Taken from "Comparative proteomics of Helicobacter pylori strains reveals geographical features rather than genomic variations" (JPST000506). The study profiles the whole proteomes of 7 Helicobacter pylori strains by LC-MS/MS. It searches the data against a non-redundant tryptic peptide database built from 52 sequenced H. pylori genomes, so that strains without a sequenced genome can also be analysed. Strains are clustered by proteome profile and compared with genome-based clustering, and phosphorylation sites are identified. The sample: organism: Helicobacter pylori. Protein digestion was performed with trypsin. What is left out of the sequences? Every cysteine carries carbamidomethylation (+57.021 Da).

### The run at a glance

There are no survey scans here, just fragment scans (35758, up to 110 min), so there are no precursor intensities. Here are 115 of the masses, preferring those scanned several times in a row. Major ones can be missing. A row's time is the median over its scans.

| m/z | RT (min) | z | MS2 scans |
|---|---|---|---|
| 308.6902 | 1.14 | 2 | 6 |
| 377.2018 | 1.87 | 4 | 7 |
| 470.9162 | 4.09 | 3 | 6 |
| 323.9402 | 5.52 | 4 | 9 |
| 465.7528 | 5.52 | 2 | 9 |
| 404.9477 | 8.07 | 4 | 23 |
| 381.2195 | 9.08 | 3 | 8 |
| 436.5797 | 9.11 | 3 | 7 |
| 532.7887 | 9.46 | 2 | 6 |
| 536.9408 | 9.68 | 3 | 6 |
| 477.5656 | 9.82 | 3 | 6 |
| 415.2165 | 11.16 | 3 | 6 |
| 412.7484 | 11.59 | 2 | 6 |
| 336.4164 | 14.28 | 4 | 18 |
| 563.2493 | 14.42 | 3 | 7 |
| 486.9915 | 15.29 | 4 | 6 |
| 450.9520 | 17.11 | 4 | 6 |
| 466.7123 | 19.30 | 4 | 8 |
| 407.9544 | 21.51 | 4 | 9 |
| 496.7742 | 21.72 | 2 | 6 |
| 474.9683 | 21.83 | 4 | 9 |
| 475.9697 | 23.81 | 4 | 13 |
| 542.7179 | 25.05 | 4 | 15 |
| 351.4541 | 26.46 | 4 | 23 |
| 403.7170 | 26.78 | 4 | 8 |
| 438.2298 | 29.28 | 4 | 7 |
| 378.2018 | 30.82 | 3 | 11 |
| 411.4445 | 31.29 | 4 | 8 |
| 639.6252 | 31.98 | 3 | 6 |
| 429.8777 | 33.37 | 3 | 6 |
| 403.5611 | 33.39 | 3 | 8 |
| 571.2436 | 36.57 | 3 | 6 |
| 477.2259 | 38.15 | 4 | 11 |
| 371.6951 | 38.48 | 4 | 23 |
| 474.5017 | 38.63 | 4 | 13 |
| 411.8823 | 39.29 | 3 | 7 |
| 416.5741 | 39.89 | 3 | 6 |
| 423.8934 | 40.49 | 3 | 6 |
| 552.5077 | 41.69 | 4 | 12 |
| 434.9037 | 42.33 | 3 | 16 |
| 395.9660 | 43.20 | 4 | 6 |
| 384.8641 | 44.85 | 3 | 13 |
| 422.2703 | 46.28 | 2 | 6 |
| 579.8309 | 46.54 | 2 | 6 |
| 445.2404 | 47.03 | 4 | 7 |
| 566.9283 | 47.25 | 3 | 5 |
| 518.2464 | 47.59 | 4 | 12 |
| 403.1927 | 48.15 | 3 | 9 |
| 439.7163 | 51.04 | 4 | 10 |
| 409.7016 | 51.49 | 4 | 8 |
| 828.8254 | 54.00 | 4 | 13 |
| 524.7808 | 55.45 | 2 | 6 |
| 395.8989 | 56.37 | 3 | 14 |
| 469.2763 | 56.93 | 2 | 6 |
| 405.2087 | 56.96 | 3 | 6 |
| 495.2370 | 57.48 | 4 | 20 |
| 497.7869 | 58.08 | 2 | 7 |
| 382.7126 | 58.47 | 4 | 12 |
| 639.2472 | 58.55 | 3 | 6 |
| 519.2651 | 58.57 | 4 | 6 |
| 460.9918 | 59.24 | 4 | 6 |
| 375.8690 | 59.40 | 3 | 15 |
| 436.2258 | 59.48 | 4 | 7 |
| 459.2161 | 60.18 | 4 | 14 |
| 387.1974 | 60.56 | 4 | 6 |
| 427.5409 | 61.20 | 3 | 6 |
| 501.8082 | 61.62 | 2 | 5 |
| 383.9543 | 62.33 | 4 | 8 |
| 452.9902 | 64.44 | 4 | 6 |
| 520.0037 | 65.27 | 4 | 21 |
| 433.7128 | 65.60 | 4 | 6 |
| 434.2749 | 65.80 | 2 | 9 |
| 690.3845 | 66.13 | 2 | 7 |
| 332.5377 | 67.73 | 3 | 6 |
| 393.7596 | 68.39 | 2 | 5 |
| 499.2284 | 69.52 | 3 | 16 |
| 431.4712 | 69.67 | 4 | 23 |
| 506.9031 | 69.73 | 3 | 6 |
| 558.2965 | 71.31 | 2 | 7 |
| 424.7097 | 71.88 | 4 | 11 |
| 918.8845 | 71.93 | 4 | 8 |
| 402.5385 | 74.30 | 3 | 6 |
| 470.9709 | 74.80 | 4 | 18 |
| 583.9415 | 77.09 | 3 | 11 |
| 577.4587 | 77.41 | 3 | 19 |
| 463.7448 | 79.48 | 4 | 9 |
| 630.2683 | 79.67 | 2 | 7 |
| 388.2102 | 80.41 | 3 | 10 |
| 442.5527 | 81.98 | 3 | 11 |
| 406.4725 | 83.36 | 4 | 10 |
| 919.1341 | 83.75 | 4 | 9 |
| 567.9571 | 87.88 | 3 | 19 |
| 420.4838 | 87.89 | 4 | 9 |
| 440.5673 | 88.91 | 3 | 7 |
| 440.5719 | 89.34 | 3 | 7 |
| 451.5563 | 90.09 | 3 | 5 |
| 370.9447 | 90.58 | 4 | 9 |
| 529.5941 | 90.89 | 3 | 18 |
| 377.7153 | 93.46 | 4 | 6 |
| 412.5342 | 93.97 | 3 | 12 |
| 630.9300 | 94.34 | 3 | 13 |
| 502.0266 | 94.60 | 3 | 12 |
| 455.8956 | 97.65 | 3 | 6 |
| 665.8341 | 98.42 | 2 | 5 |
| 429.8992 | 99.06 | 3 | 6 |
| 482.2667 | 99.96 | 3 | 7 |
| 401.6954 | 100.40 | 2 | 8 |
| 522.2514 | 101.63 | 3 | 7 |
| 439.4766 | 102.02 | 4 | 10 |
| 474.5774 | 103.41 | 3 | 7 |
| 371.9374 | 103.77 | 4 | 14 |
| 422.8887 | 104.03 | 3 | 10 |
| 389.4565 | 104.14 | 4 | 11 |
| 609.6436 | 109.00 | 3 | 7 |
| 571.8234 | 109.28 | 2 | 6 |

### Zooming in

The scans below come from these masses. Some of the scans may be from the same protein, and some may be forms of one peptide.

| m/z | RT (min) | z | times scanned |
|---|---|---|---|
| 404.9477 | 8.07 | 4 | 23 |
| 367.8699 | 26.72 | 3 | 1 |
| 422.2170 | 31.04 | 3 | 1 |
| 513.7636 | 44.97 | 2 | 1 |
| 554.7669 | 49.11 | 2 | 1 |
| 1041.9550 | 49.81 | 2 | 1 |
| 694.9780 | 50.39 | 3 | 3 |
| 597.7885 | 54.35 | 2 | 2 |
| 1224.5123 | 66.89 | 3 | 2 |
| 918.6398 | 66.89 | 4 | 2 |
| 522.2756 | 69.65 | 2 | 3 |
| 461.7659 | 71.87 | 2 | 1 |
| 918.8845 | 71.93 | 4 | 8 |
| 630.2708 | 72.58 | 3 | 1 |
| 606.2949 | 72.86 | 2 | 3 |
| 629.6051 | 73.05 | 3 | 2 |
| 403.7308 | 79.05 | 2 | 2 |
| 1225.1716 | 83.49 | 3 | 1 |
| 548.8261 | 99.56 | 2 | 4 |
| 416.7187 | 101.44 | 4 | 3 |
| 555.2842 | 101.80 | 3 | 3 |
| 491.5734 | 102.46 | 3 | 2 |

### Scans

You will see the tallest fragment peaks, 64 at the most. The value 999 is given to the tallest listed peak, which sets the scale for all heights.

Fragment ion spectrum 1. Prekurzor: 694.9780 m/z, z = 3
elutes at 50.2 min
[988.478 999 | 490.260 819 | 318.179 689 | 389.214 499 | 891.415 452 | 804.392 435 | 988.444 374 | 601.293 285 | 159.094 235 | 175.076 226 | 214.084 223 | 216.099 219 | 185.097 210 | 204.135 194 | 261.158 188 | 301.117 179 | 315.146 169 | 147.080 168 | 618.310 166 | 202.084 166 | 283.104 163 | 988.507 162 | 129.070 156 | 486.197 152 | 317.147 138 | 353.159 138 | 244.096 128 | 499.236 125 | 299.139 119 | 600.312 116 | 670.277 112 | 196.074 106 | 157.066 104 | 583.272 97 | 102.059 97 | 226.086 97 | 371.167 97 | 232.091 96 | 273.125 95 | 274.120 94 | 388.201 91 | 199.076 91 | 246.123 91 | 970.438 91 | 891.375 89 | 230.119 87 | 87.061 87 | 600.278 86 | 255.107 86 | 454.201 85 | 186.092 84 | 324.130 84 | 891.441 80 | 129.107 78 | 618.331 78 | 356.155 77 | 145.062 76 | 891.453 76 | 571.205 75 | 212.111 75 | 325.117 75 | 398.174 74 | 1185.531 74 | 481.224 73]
Identified fragments:
204.135 y2 +GK
261.158 y3 +G
318.179 y4 +G
389.214 y5 +A
490.260 y6 +T
618.310 y7 +Q
804.392 y8 +W
891.441 y9 +S
988.478 y10 +P
600.312 y7-H2O
601.293 y7-NH3
244.096 b3-H2O
301.117 b4-H2O
145.062 SG internal
202.084 SGG internal
214.084 SSG-H2O internal
216.099 TN internal
232.091 SSG internal
246.123 SW-CO internal
274.120 SW internal
315.146 WQ internal
317.147 TTN internal
600.278 PSWQT internal
159.094 Imm-W
ID: SSSGSSGGATTNTPSWQTAGGGK
Estimated confidence: 90%
Protein: a variant or close relative of Outer membrane protein (C2842_06075, A0AAC8N2Y4)

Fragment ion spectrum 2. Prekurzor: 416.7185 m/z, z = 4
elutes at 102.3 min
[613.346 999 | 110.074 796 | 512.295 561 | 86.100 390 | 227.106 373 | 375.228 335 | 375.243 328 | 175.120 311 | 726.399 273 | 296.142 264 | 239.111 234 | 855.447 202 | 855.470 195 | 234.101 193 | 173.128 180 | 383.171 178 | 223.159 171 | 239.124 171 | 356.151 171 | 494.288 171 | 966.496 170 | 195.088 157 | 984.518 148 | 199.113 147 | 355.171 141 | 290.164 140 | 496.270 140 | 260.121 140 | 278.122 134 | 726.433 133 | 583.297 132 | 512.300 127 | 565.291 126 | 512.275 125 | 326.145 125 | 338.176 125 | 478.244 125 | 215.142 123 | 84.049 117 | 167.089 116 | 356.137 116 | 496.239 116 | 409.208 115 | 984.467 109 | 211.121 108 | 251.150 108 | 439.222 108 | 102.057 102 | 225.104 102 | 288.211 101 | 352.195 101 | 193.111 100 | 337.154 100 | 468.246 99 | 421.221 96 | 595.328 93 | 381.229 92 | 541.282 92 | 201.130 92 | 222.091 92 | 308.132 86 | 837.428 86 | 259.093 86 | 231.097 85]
Identified fragments:
175.120 y1 +R
375.228 y3 +SI
512.295 y4 +H
613.346 y5 +T
726.433 y6 +I
855.470 y7 +E
984.518 y8 +E
541.282 y9++ +P
383.171 b4
583.297 b6 +LS
494.288 y4-H2O
595.328 y5-H2O
966.496 y8-H2O
478.244 b5-H2O
86.100 Imm-L/I
102.057 Imm-E
110.074 Imm-H
ID: SGTHLSPEEITHSIR
Estimated confidence: 99%
Protein: Ferric uptake regulation protein (fur, O25671)

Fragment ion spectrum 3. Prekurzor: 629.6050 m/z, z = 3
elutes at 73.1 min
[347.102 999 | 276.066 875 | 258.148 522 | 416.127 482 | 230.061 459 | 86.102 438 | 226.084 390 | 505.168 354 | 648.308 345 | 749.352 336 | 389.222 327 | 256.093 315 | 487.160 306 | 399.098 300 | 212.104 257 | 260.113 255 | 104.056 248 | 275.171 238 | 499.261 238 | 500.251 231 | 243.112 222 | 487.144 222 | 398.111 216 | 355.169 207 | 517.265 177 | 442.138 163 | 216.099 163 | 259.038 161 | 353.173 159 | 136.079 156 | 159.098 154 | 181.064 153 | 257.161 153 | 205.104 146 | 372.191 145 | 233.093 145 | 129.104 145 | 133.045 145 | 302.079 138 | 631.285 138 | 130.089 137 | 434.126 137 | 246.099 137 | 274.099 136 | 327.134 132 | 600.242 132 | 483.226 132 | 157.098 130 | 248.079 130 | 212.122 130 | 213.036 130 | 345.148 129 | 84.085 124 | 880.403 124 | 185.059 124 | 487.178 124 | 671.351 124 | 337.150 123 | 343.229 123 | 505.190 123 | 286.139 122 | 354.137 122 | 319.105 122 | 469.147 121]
Identified fragments:
275.171 y2 +QK
389.222 y3 +N
517.265 y4 +Q
648.308 y5 +M
749.352 y6 +T
880.403 y7 +M
276.066 b2 +CD
347.102 b3 +A
434.126 b4 +S
505.168 b5 +A
257.161 y2-H2O
258.148 y2-NH3
372.191 y3-NH3
499.261 y4-H2O
500.251 y4-NH3
631.285 y5-NH3
416.127 b4-H2O
487.160 b5-H2O
600.242 b6-H2O
133.045 a1
319.105 a3
233.093 MT internal
ID: CDASAISSTNMTMQNQK
Estimated confidence: 99%
Protein: a variant or close relative of Outer membrane protein (C2842_06075, A0AAC8N2Y4)

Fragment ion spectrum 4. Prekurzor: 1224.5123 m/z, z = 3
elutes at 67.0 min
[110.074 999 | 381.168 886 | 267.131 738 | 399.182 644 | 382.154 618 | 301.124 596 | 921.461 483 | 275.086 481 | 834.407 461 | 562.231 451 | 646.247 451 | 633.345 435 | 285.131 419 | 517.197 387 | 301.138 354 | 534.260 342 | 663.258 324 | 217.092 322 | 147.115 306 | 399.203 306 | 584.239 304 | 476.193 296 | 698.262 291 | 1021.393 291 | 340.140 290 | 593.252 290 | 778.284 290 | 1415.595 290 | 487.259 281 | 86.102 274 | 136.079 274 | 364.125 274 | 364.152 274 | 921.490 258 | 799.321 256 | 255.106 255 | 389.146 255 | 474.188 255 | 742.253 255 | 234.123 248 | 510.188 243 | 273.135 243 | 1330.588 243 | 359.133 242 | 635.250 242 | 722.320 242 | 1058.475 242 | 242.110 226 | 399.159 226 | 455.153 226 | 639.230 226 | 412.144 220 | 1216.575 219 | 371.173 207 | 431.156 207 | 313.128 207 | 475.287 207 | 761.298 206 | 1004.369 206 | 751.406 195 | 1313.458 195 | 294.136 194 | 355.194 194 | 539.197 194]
Identified fragments:
147.115 y1 +K
475.287 y4 +NTL
633.345 y6 +GT
921.461 y9 +SSN
1216.575 y12 +GTH
399.182 b3 +NFH
562.231 b4 +Y
1021.393 b8
381.168 b3-H2O
382.154 b3-NH3
646.247 b5-NH3
761.298 b6-NH3
1004.369 b8-NH3
234.123 a2
110.074 Imm-H
ID: NFHYTDENGNGTTINCGGSTNSNGTHSSNGTNTLK
Estimated confidence: 60%
Protein: a variant or close relative of Outer membrane protein (C2842_06075, A0AAC8N2Y4), if the peptide is right

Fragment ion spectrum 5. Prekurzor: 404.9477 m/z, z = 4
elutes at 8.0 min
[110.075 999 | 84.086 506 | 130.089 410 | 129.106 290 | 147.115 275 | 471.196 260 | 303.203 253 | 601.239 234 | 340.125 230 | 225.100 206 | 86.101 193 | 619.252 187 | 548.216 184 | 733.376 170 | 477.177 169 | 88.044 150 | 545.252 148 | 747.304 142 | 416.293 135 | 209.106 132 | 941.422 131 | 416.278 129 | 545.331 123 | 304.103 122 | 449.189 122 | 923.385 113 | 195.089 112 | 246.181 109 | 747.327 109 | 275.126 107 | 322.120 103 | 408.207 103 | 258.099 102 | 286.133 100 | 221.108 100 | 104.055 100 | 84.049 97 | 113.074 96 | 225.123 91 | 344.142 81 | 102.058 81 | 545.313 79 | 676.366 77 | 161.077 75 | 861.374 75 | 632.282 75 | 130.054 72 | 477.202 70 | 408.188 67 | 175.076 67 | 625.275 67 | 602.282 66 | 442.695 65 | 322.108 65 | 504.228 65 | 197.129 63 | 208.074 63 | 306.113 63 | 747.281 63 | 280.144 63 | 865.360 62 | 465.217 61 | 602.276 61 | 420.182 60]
Identified fragments:
147.115 y1 +K
246.181 y2 +V
303.203 y3 +G
416.293 y4 +L
545.331 y5 +E
676.366 y6 +M
340.125 b3 +DSH
477.177 b4 +H
548.216 b5 +A
619.252 b6 +A
747.327 b7 +Q
442.695 b8++ +H
471.196 b9++ +G
601.239 b11++ +ME
322.120 b3-H2O
923.385 b9-H2O
449.189 a4
104.055 Imm-M
ID: DSHHAAQHGMELGVK
Estimated confidence: 99%
Protein: Outer membrane protein (C2842_06075, A0AAC8N2Y4)

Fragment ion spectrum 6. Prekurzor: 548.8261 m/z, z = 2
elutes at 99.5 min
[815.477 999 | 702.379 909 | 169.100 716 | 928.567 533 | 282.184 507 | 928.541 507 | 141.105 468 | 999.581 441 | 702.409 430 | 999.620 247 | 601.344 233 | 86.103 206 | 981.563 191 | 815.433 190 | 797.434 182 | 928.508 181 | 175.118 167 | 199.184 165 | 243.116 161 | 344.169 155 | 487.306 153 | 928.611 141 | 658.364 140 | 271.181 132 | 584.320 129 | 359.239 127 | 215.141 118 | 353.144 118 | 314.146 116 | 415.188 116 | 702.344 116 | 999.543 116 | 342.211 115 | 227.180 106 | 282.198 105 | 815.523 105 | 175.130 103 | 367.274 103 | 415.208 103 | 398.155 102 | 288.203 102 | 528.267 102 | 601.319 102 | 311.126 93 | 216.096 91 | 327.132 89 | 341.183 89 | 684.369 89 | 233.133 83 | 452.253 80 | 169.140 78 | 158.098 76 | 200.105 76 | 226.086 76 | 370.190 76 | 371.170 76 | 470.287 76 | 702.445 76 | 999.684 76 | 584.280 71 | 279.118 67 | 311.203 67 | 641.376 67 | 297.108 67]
Identified fragments:
175.118 y1 +R
288.203 y2 +L
359.239 y3 +A
487.306 y4 +Q
601.344 y5 +N
702.379 y6 +T
815.477 y7 +L
928.567 y8 +L
999.581 y9 +A
169.100 b2 +PA
282.184 b3 +L
271.181 y2-NH3
342.211 y3-NH3
584.320 y5-NH3
684.369 y6-H2O
141.105 a2
200.105 QA internal
215.141 LT internal
314.146 NQA internal
ID: PALLTNQALR
Estimated confidence: 99%
Protein: 4-diphosphocytidyl-2-C-methyl-D-erythritol kinase (ispE, A0AAE7DV40)

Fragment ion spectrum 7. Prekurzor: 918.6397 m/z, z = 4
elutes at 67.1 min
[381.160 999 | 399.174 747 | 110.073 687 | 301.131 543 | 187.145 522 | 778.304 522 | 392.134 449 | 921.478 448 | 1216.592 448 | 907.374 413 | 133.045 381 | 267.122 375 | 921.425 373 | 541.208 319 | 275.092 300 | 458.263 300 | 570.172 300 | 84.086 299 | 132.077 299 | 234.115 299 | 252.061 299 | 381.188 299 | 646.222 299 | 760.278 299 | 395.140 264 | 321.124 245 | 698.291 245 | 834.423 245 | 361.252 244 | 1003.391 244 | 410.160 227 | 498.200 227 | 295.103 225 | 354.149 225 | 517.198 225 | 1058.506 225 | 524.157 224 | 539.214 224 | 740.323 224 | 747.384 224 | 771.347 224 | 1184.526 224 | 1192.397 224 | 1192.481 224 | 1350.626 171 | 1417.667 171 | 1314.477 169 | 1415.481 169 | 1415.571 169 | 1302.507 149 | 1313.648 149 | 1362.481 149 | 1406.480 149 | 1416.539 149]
Identified fragments:
834.423 y8
921.478 y9 +S
1058.506 y10 +H
1216.592 y12 +GT
1417.667 y14 +SN
399.174 b3 +NFH
778.304 b6 +YTD
907.374 b7 +E
1192.481 b10 +NGN
458.263 y4-NH3
381.160 b3-H2O
1003.391 b8-H2O
110.073 Imm-H
ID: NFHYTDENGNGTTINCGGSTNSNGTHSSNGTNTLK
Estimated confidence: 90%
Protein: a variant or close relative of Outer membrane protein (C2842_06075, A0AAC8N2Y4)

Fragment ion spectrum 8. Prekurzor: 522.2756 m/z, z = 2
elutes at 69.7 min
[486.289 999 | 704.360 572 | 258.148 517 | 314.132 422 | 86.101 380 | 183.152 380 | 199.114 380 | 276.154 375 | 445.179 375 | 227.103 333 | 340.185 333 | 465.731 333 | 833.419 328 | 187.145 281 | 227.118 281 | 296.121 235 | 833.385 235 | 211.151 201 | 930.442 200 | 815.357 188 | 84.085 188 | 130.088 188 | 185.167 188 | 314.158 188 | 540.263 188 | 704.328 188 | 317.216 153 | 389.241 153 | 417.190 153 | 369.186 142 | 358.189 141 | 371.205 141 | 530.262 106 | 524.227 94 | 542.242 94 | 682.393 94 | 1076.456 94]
Identified fragments:
276.154 y2 +EK
389.241 y3 +I
486.289 y4 +P
704.360 y6 +SM
465.731 y8++ +PE
340.185 b3 +IPE
227.103 PE internal
296.121 PES-H2O internal
314.132 PES internal
ID: IPESMPIEK
Estimated confidence: 99%
Protein: ATP-dependent metallopeptidase FtsH/Yme1/Tma family protein (F7218_00915, A0A7K1NZ14)

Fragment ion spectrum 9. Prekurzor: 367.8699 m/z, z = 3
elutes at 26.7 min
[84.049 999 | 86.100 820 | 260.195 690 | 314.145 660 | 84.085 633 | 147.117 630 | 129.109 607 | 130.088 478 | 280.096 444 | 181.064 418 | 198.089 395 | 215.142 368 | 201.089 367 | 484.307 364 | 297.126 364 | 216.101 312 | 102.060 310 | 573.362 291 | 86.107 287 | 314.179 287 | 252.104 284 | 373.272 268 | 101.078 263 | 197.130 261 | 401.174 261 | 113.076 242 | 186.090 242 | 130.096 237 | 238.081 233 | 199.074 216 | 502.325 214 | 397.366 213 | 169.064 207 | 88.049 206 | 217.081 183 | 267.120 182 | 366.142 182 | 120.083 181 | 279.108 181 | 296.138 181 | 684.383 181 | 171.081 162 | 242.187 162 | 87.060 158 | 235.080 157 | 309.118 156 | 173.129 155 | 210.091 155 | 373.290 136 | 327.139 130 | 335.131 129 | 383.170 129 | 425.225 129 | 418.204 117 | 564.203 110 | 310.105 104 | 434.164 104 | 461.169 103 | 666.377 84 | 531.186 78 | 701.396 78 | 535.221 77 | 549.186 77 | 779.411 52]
Identified fragments:
260.195 y2 +LK
502.325 y4 +EI
573.362 y5 +A
186.090 b2 +NA
314.145 b3 +Q
401.174 b4 +S
130.088 y1-NH3
242.187 y2-H2O
484.307 y4-H2O
684.383 y6-NH3
296.138 b3-H2O
383.170 b4-H2O
ID: NAQSQAEILK
Estimated confidence: 99%
Protein: Outer membrane protein (C2842_06075, A0AAC8N2Y4)

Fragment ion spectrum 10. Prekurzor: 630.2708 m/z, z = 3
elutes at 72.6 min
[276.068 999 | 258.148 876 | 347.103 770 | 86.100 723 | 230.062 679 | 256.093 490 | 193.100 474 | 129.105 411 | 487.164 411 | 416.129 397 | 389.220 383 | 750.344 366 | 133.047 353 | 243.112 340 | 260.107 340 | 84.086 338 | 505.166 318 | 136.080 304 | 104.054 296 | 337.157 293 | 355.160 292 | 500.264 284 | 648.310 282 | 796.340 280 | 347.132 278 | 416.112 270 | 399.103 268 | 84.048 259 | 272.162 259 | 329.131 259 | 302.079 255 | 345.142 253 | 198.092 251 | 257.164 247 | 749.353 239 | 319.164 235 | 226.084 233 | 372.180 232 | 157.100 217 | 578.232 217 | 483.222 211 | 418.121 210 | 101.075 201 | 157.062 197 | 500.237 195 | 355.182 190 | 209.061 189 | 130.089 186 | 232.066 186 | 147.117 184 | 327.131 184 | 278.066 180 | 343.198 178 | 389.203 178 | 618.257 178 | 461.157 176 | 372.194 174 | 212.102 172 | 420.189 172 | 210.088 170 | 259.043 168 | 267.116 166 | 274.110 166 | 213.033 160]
Identified fragments:
389.220 y3 +NQK
276.068 b2 +CD
347.103 b3 +A
505.166 b5 +SA
618.257 b6 +I
130.089 y1-NH3
258.148 y2-NH3
372.194 y3-NH3
500.237 y4-NH3
416.129 b4-H2O
487.164 b5-H2O
272.162 SAI internal
343.198 ASAI internal
345.142 DASA internal
104.054 Imm-M
ID: CDASAISSANM(+15.99)TM(+15.99)QNQK
Estimated confidence: 60%
Protein: Outer membrane protein (C2842_06075, A0AAC8N2Y4), if the peptide is right

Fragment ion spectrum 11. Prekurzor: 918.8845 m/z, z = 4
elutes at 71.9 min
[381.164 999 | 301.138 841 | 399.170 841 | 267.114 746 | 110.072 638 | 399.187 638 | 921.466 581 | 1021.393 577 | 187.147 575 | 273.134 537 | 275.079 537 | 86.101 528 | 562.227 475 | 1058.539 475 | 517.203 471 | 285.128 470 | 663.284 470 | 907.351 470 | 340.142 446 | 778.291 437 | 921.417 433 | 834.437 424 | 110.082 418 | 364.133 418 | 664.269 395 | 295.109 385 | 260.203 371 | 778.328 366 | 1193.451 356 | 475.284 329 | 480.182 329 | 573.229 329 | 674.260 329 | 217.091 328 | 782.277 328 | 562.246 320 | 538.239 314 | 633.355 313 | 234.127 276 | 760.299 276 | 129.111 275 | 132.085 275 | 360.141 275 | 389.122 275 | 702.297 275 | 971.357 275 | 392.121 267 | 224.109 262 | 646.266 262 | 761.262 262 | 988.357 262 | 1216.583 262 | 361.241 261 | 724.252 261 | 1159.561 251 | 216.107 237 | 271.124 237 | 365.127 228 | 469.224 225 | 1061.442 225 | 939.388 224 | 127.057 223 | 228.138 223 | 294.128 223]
Identified fragments:
361.241 y3 +TLK
475.284 y4 +N
633.355 y6 +GT
834.437 y8 +SN
921.466 y9 +S
1159.561 y11 +TH
1216.583 y12 +G
399.170 b3 +NFH
562.246 b4 +Y
663.284 b5 +T
907.351 b7 +DE
1021.393 b8 +N
381.164 b3-H2O
646.266 b5-NH3
760.299 b6-H2O
939.388 b17-H2O++
234.127 a2
275.079 CGG internal
389.122 NCGG internal
517.203 HYTD internal
110.072 Imm-H
ID: NFHYTDENGNGTTINCGGSTNSDGTHSSNGTNTLK
Estimated confidence: 90%
Protein: a variant or close relative of Outer membrane protein (C2842_06075, A0AAC8N2Y4)

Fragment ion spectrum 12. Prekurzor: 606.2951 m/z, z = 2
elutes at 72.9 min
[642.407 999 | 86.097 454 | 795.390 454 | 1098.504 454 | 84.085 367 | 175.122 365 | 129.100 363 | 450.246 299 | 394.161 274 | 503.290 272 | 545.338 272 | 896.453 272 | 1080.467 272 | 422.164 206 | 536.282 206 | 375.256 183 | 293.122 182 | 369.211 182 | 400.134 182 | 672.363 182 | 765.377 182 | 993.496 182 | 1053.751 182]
Identified fragments:
175.122 y1 +R
503.290 y4 +QLS
795.390 y6 +YE
896.453 y7 +T
1098.504 y9 +SD
394.161 TYE internal
86.097 Imm-L/I
ID: LSDTYEQLSR
Estimated confidence: 99%
Protein: Outer membrane protein (C2842_06075, A0AAC8N2Y4)

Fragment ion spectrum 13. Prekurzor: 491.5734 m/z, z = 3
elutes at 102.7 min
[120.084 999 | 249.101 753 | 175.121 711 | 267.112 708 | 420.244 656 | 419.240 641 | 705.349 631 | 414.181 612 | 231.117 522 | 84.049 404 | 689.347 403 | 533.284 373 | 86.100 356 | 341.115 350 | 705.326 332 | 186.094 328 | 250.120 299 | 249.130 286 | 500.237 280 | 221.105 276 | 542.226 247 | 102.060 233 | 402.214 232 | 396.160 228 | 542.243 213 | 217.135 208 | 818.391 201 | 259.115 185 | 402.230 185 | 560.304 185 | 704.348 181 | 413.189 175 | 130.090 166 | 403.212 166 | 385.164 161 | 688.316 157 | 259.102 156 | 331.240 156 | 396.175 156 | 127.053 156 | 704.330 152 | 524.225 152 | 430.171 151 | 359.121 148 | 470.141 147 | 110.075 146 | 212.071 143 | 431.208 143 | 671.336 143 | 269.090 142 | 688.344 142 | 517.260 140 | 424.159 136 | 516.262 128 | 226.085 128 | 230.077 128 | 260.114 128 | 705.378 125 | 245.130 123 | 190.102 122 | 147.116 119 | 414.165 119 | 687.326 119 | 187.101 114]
Identified fragments:
147.116 y1 +K
331.240 y3 +AL
560.304 y5 +ND
689.347 y6 +E
818.391 y7 +E
267.112 b2 +EH
414.181 b3 +F
542.243 b4 +Q
671.336 y6-H2O
249.101 b2-H2O
396.160 b3-H2O
524.225 b4-H2O
341.115 END-H2O internal
359.121 END internal
500.237 QLEE internal
86.100 Imm-L/I
120.084 Imm-F
ID: EHFQLEENDALK
Estimated confidence: 99%
Protein: 3'-5' exonuclease (HGK51_03360, A0ABD7CCB3)

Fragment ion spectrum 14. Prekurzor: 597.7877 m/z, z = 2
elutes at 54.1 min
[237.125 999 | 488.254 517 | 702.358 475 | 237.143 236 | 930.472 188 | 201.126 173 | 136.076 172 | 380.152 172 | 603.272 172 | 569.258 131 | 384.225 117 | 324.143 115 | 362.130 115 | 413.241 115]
Identified fragments:
488.254 y4
702.358 y6 +VD
930.472 y8 +DI
380.152 b3 +TYD
362.130 b3-H2O
237.125 a2
136.076 Imm-Y
ID: TYDIVDGQQR
Estimated confidence: 90%
Protein: DUF262 domain-containing protein (A0A6F8ESV2)

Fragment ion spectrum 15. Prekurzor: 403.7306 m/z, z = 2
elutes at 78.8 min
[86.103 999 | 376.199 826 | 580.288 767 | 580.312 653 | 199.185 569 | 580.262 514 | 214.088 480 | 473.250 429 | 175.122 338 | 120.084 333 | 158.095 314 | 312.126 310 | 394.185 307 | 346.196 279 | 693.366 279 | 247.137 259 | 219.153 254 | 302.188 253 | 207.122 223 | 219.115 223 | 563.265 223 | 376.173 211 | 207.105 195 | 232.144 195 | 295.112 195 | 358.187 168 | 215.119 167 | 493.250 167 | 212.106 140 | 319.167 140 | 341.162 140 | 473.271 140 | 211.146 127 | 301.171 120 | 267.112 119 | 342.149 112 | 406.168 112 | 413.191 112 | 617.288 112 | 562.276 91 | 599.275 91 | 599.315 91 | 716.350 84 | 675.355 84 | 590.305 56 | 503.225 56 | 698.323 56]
Identified fragments:
175.122 y1 +R
232.144 y2 +G
493.250 y4 +FN
580.288 y5 +S
693.366 y6 +I
158.095 y1-NH3
215.119 y2-NH3
562.276 y5-H2O
563.265 y5-NH3
675.355 y6-H2O
199.185 a2
120.084 Imm-F
ID: LISFNGR
Estimated confidence: 98%
Protein: 3'-5' exonuclease (HGK51_03360, A0ABD7CCB3)

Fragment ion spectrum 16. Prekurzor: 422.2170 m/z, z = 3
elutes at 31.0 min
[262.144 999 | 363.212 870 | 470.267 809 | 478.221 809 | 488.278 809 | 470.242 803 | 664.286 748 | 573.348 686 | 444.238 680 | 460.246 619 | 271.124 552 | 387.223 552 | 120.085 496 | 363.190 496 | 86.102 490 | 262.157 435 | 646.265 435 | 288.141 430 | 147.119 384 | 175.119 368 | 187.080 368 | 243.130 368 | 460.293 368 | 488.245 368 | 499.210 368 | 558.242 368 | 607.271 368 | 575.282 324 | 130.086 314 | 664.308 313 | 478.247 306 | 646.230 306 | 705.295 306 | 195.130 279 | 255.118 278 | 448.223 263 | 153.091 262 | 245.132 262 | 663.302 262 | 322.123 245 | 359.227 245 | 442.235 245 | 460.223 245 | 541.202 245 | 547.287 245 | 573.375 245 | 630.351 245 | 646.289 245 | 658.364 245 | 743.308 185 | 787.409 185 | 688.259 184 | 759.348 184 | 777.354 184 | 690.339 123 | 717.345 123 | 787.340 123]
Identified fragments:
175.119 y1 +R
363.190 y3 +TS
478.221 y4 +D
607.271 y5 +E
664.286 y6 +G
387.223 b3 +RMV
658.364 b6 +TLG
787.409 b7 +E
460.223 y4-H2O
646.289 y6-H2O
759.348 y7-H2O
271.124 b2-NH3
359.227 a3
ID: RMVTLGEDTSR
Estimated confidence: 99%
Protein: Acid--amine ligase YgiC (ygiC, A0AAD1G4H9)

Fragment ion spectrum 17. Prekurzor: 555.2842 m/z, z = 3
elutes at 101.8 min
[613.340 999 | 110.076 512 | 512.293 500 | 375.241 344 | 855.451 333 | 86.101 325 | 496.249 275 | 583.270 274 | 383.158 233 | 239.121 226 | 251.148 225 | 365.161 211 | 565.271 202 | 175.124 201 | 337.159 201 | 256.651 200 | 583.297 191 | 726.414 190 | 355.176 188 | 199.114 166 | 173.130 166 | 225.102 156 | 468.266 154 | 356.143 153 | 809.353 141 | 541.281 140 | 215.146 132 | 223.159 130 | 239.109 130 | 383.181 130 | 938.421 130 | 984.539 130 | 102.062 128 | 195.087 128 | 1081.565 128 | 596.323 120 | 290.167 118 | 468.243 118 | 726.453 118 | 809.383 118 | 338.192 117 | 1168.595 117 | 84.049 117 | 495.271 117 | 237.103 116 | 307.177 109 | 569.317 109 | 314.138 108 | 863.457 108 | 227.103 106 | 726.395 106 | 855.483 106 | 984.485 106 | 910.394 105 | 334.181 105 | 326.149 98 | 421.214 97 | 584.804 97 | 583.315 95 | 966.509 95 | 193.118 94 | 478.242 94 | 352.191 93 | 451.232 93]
The same neutral mass as scan 2, at another charge. The peaks in common include scan 2's y4, y5, y7 and y9++.
Identified fragments:
375.241 y3 +SIR
512.293 y4 +H
256.651 y4++
613.340 y5 +T
307.177 y5++
726.414 y6 +I
855.483 y7 +E
1081.565 y9 +PE
541.281 y9++
1168.595 y10 +S
584.804 y10++
496.249 b5
809.383 b8 +SPE
938.421 b9 +E
495.271 y4-NH3
596.323 y5-NH3
966.509 y8-H2O
365.161 b4-H2O
478.242 b5-H2O
565.271 b6-H2O
326.149 THS internal
356.143 PEE internal
ID: SGTHLSPEEITHSIR
Estimated confidence: 99%
Protein: Ferric uptake regulation protein (fur, O25671)

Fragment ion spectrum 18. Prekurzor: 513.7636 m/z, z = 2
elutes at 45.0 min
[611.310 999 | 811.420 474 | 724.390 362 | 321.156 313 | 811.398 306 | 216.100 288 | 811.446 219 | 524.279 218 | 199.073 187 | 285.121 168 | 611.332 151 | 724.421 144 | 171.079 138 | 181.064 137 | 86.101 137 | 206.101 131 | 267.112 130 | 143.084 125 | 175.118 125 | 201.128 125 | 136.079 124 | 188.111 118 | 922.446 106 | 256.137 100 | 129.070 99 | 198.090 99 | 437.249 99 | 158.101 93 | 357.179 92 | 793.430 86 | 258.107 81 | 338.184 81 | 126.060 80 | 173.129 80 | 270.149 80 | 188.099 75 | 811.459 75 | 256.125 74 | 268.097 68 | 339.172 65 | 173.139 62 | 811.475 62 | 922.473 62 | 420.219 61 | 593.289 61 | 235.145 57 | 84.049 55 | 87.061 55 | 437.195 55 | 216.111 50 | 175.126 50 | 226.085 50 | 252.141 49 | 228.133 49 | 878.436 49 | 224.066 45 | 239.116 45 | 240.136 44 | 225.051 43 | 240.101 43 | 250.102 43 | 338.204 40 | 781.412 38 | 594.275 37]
Identified fragments:
175.118 y1 +R
338.184 y2 +Y
437.249 y3 +V
524.279 y4 +S
611.310 y5 +S
724.390 y6 +I
811.420 y7 +S
216.100 b2 +NT
321.156 y2-NH3
420.219 y3-NH3
593.289 y5-H2O
594.275 y5-NH3
793.430 y7-H2O
198.090 b2-H2O
199.073 b2-NH3
285.121 b3-H2O
188.099 a2
ID: NTSISSVYR
Estimated confidence: 99%
Protein: Ferric uptake regulation protein (fur, O25671)

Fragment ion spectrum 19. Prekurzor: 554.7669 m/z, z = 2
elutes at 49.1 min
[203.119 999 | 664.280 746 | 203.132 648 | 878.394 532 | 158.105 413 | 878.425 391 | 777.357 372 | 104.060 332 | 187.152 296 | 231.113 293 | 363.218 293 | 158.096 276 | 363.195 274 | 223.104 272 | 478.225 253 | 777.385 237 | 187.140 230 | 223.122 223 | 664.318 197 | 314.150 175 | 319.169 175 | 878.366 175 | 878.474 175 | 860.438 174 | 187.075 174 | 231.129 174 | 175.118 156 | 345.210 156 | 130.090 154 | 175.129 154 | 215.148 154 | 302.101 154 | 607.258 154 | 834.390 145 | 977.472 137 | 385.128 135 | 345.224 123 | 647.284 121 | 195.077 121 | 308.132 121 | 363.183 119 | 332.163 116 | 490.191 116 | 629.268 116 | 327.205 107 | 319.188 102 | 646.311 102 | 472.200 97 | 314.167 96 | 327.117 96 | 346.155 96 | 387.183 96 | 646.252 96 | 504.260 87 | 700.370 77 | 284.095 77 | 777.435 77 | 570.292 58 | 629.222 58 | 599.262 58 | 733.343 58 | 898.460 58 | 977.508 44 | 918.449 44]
Compared with scan 16, this peptide measures about 156.11 Da lighter. The peaks in common include that scan's y1, y3, y4, y5 and y6. Moved by the same mass: that scan's b3 to 231.113 (b2 here).
Identified fragments:
175.118 y1 +R
363.195 y3 +TS
478.225 y4 +D
607.258 y5 +E
664.280 y6 +G
777.385 y7 +L
878.425 y8 +T
977.472 y9 +V
231.113 b2 +MV
332.163 b3 +T
314.150 b3-H2O
203.119 a2
ID: MVTLGEDTSR
Estimated confidence: 99%
Protein: Acid--amine ligase YgiC (ygiC, A0AAD1G4H9)

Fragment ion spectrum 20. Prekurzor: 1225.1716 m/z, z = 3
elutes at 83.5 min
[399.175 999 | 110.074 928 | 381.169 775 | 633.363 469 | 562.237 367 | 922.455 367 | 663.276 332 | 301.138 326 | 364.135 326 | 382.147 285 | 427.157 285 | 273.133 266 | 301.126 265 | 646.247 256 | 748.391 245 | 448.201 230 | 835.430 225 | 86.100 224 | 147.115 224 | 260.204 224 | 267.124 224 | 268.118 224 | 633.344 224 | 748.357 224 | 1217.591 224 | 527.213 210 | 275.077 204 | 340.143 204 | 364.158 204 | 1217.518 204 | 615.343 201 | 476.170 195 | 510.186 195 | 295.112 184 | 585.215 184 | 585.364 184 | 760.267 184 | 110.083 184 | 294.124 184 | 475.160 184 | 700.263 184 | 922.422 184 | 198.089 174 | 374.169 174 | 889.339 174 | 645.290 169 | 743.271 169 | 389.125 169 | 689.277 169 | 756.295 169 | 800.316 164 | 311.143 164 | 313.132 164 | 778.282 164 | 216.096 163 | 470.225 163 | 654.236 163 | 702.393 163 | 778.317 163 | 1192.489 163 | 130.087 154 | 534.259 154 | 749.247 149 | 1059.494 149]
Identified fragments:
147.115 y1 +K
260.204 y2 +L
633.363 y6
748.391 y7 +S(+27.99)
835.430 y8 +S
922.455 y9 +S
1217.591 y12 +GTH
130.087 y1-NH3
615.343 y6-H2O
86.100 Imm-L/I
110.074 Imm-H
ID: DFHYTDENGNGTTINCGGSTNSNGTHSSS(+27.99)GTNTLK
Estimated confidence: 30%
Protein: Outer membrane protein (C2842_06075, A0AAC8N2Y4), if the peptide is right

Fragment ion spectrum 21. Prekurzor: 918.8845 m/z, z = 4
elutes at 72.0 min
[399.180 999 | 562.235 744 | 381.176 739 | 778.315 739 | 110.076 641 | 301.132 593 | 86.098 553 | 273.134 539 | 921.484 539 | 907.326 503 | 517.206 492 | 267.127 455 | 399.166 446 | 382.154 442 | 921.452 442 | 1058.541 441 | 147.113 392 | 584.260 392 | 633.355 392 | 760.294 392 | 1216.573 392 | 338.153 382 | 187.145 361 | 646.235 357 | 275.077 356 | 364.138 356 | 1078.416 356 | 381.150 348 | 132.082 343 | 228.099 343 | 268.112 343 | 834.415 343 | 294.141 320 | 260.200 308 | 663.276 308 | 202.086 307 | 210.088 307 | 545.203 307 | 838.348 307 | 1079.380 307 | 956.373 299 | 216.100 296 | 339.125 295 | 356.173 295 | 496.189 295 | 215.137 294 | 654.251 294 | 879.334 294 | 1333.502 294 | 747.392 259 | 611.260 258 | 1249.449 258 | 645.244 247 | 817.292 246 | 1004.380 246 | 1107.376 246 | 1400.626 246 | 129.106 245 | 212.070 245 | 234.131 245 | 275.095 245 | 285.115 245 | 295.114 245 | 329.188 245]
Same precursor as scan 11 and at about the same time. Shared peaks include that scan's b3, b4, b5, y6, y9 and y12.
Identified fragments:
147.113 y1 +K
260.200 y2 +L
633.355 y6
747.392 y7 +N
834.415 y8 +S
921.452 y9 +S
1058.541 y10 +H
1216.573 y12 +GT
399.180 b3 +NFH
562.235 b4 +Y
663.276 b5 +T
778.315 b6 +D
1078.416 b9 +ENG
1400.626 y14-H2O
382.154 b3-NH3
545.203 b4-NH3
760.294 b6-H2O
381.150 b6-NH3++
1004.380 b8-NH3
1333.502 b12-NH3
275.077 CGG internal
86.098 Imm-L/I
ID: NFHYTDENGNGTTINCGGSTNSDGTHSSNGTNTLK
Estimated confidence: 90%
Protein: a variant or close relative of Outer membrane protein (C2842_06075, A0AAC8N2Y4)

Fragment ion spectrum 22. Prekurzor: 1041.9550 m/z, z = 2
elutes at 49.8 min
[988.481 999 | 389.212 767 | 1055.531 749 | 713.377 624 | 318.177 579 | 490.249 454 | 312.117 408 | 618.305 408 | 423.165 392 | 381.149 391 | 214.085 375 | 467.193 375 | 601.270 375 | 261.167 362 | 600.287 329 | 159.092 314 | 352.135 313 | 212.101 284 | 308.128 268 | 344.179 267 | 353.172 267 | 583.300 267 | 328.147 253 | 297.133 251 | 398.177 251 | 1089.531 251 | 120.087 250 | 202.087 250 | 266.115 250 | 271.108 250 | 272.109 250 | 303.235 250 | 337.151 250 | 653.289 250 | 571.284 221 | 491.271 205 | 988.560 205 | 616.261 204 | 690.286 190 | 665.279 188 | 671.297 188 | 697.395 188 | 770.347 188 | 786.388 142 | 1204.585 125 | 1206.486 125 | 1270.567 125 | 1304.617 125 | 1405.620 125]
Same neutral mass as scan 1, at another charge and at about the same time. The peaks in common include that scan's y4, y5 and y10.
Identified fragments:
318.177 y4
389.212 y5 +A
988.481 y10
1089.531 y11 +T
1304.617 y13 +TN
786.388 y8-H2O
159.092 Imm-W
ID: SSSGSSGGATTNTPSWQTAGGGK
Estimated confidence: 60%
Protein: a variant or close relative of Outer membrane protein (C2842_06075, A0AAC8N2Y4), if the peptide is right

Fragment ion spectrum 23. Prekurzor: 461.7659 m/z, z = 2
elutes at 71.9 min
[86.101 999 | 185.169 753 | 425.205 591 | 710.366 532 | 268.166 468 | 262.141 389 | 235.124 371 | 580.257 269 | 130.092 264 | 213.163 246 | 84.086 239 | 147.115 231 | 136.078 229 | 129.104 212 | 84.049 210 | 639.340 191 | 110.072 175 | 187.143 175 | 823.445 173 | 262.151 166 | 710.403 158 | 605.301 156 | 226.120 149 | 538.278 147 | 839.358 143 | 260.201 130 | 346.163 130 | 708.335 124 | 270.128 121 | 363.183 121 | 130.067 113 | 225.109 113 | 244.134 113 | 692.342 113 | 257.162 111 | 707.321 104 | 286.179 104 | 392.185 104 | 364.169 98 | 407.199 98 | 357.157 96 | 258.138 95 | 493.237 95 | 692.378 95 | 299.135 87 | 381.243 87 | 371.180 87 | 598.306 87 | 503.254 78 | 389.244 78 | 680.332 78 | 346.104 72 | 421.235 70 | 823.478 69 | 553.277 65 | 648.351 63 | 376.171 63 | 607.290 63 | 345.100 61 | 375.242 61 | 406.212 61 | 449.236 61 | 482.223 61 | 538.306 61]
Identified fragments:
147.115 y1 +K
262.141 y2 +D
425.205 y3 +Y
538.278 y4 +L
639.340 y5 +T
710.366 y6 +A
823.445 y7 +L
213.163 b2 +VL
129.104 y1-H2O
244.134 y2-H2O
407.199 y3-H2O
268.166 LAT-H2O internal
286.179 LAT internal
392.185 LYD internal
136.078 Imm-Y
ID: VLATLYDK
Estimated confidence: 99%
Protein: DUF262 domain-containing protein (A0A6F8ESV2)

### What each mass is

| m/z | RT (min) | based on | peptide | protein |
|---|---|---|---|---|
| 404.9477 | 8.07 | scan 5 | DSHHAAQHGMELGVK | Outer membrane protein (A0AAC8N2Y4) |
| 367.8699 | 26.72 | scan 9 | NAQSQAEILK | Outer membrane protein (A0AAC8N2Y4) |
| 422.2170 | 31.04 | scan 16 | RMVTLGEDTSR | ygiC |
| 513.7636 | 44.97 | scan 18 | NTSISSVYR | fur |
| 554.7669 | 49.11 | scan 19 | MVTLGEDTSR | ygiC |
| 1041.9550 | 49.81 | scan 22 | SSSGSSGGATTNTPSWQTAGGGK (uncertain) | a variant or close relative of Outer membrane protein (A0AAC8N2Y4), if the peptide is right |
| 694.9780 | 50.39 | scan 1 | SSSGSSGGATTNTPSWQTAGGGK | a variant or close relative of Outer membrane protein (A0AAC8N2Y4) |
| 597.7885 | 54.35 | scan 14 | TYDIVDGQQR | DUF262 domain-containing protein (A0A6F8ESV2) |
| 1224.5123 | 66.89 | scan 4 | NFHYTDENGNGTTINCGGSTNSNGTHSSNGTNTLK (uncertain) | a variant or close relative of Outer membrane protein (A0AAC8N2Y4), if the peptide is right |
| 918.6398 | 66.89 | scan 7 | NFHYTDENGNGTTINCGGSTNSNGTHSSNGTNTLK | a variant or close relative of Outer membrane protein (A0AAC8N2Y4) |
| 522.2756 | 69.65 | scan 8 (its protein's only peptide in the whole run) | IPESMPIEK | ATP-dependent metallopeptidase FtsH/Yme1/Tma family protein (A0A7K1NZ14) (rests on one peptide) |
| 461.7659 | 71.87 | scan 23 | VLATLYDK | DUF262 domain-containing protein (A0A6F8ESV2) |
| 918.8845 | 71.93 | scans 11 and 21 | NFHYTDENGNGTTINCGGSTNSDGTHSSNGTNTLK | a variant or close relative of Outer membrane protein (A0AAC8N2Y4) |
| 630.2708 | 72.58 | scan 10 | CDASAISSANM(+15.99)TM(+15.99)QNQK (uncertain) | Outer membrane protein (A0AAC8N2Y4), if the peptide is right |
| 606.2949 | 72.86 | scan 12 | LSDTYEQLSR | Outer membrane protein (A0AAC8N2Y4) |
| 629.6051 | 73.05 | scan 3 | CDASAISSTNMTMQNQK | a variant or close relative of Outer membrane protein (A0AAC8N2Y4) |
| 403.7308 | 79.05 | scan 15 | LISFNGR | 3'-5' exonuclease (A0ABD7CCB3) |
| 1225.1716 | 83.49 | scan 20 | DFHYTDENGNGTTINCGGSTNSNGTHSSS(+27.99)GTNTLK (only a guess) | Outer membrane protein (A0AAC8N2Y4), if the peptide is right |
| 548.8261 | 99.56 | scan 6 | PALLTNQALR | ispE |
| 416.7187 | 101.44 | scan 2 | SGTHLSPEEITHSIR | fur |
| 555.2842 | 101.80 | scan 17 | SGTHLSPEEITHSIR | fur |
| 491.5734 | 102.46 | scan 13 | EHFQLEENDALK | 3'-5' exonuclease (A0ABD7CCB3) |

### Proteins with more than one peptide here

- Scans 1, 3, 5, 7, 9, 11, 12 and 21: 7 peptides of Outer membrane protein (C2842_06075, A0AAC8N2Y4) or of its close relatives. Scans 4, 10, 20 and 22 may belong here too.
- Scans 2, 17 and 18: 2 peptides of Ferric uptake regulation protein (fur, O25671). These scans cover residues 39-53 and 58-66 of its 150 residues.
- Scans 13 and 15: 2 peptides of 3'-5' exonuclease (HGK51_03360, A0ABD7CCB3). These scans cover residues 18-29 and 105-111 of its 270 residues.
- Scans 14 and 23: 2 peptides of DUF262 domain-containing protein (A0A6F8ESV2). These scans cover residues 80-89 and 99-106 of its 598 residues.
- Scans 16 and 19: 2 peptides of Acid--amine ligase YgiC (ygiC, A0AAD1G4H9). These scans cover residues 158-168 of its 390 residues.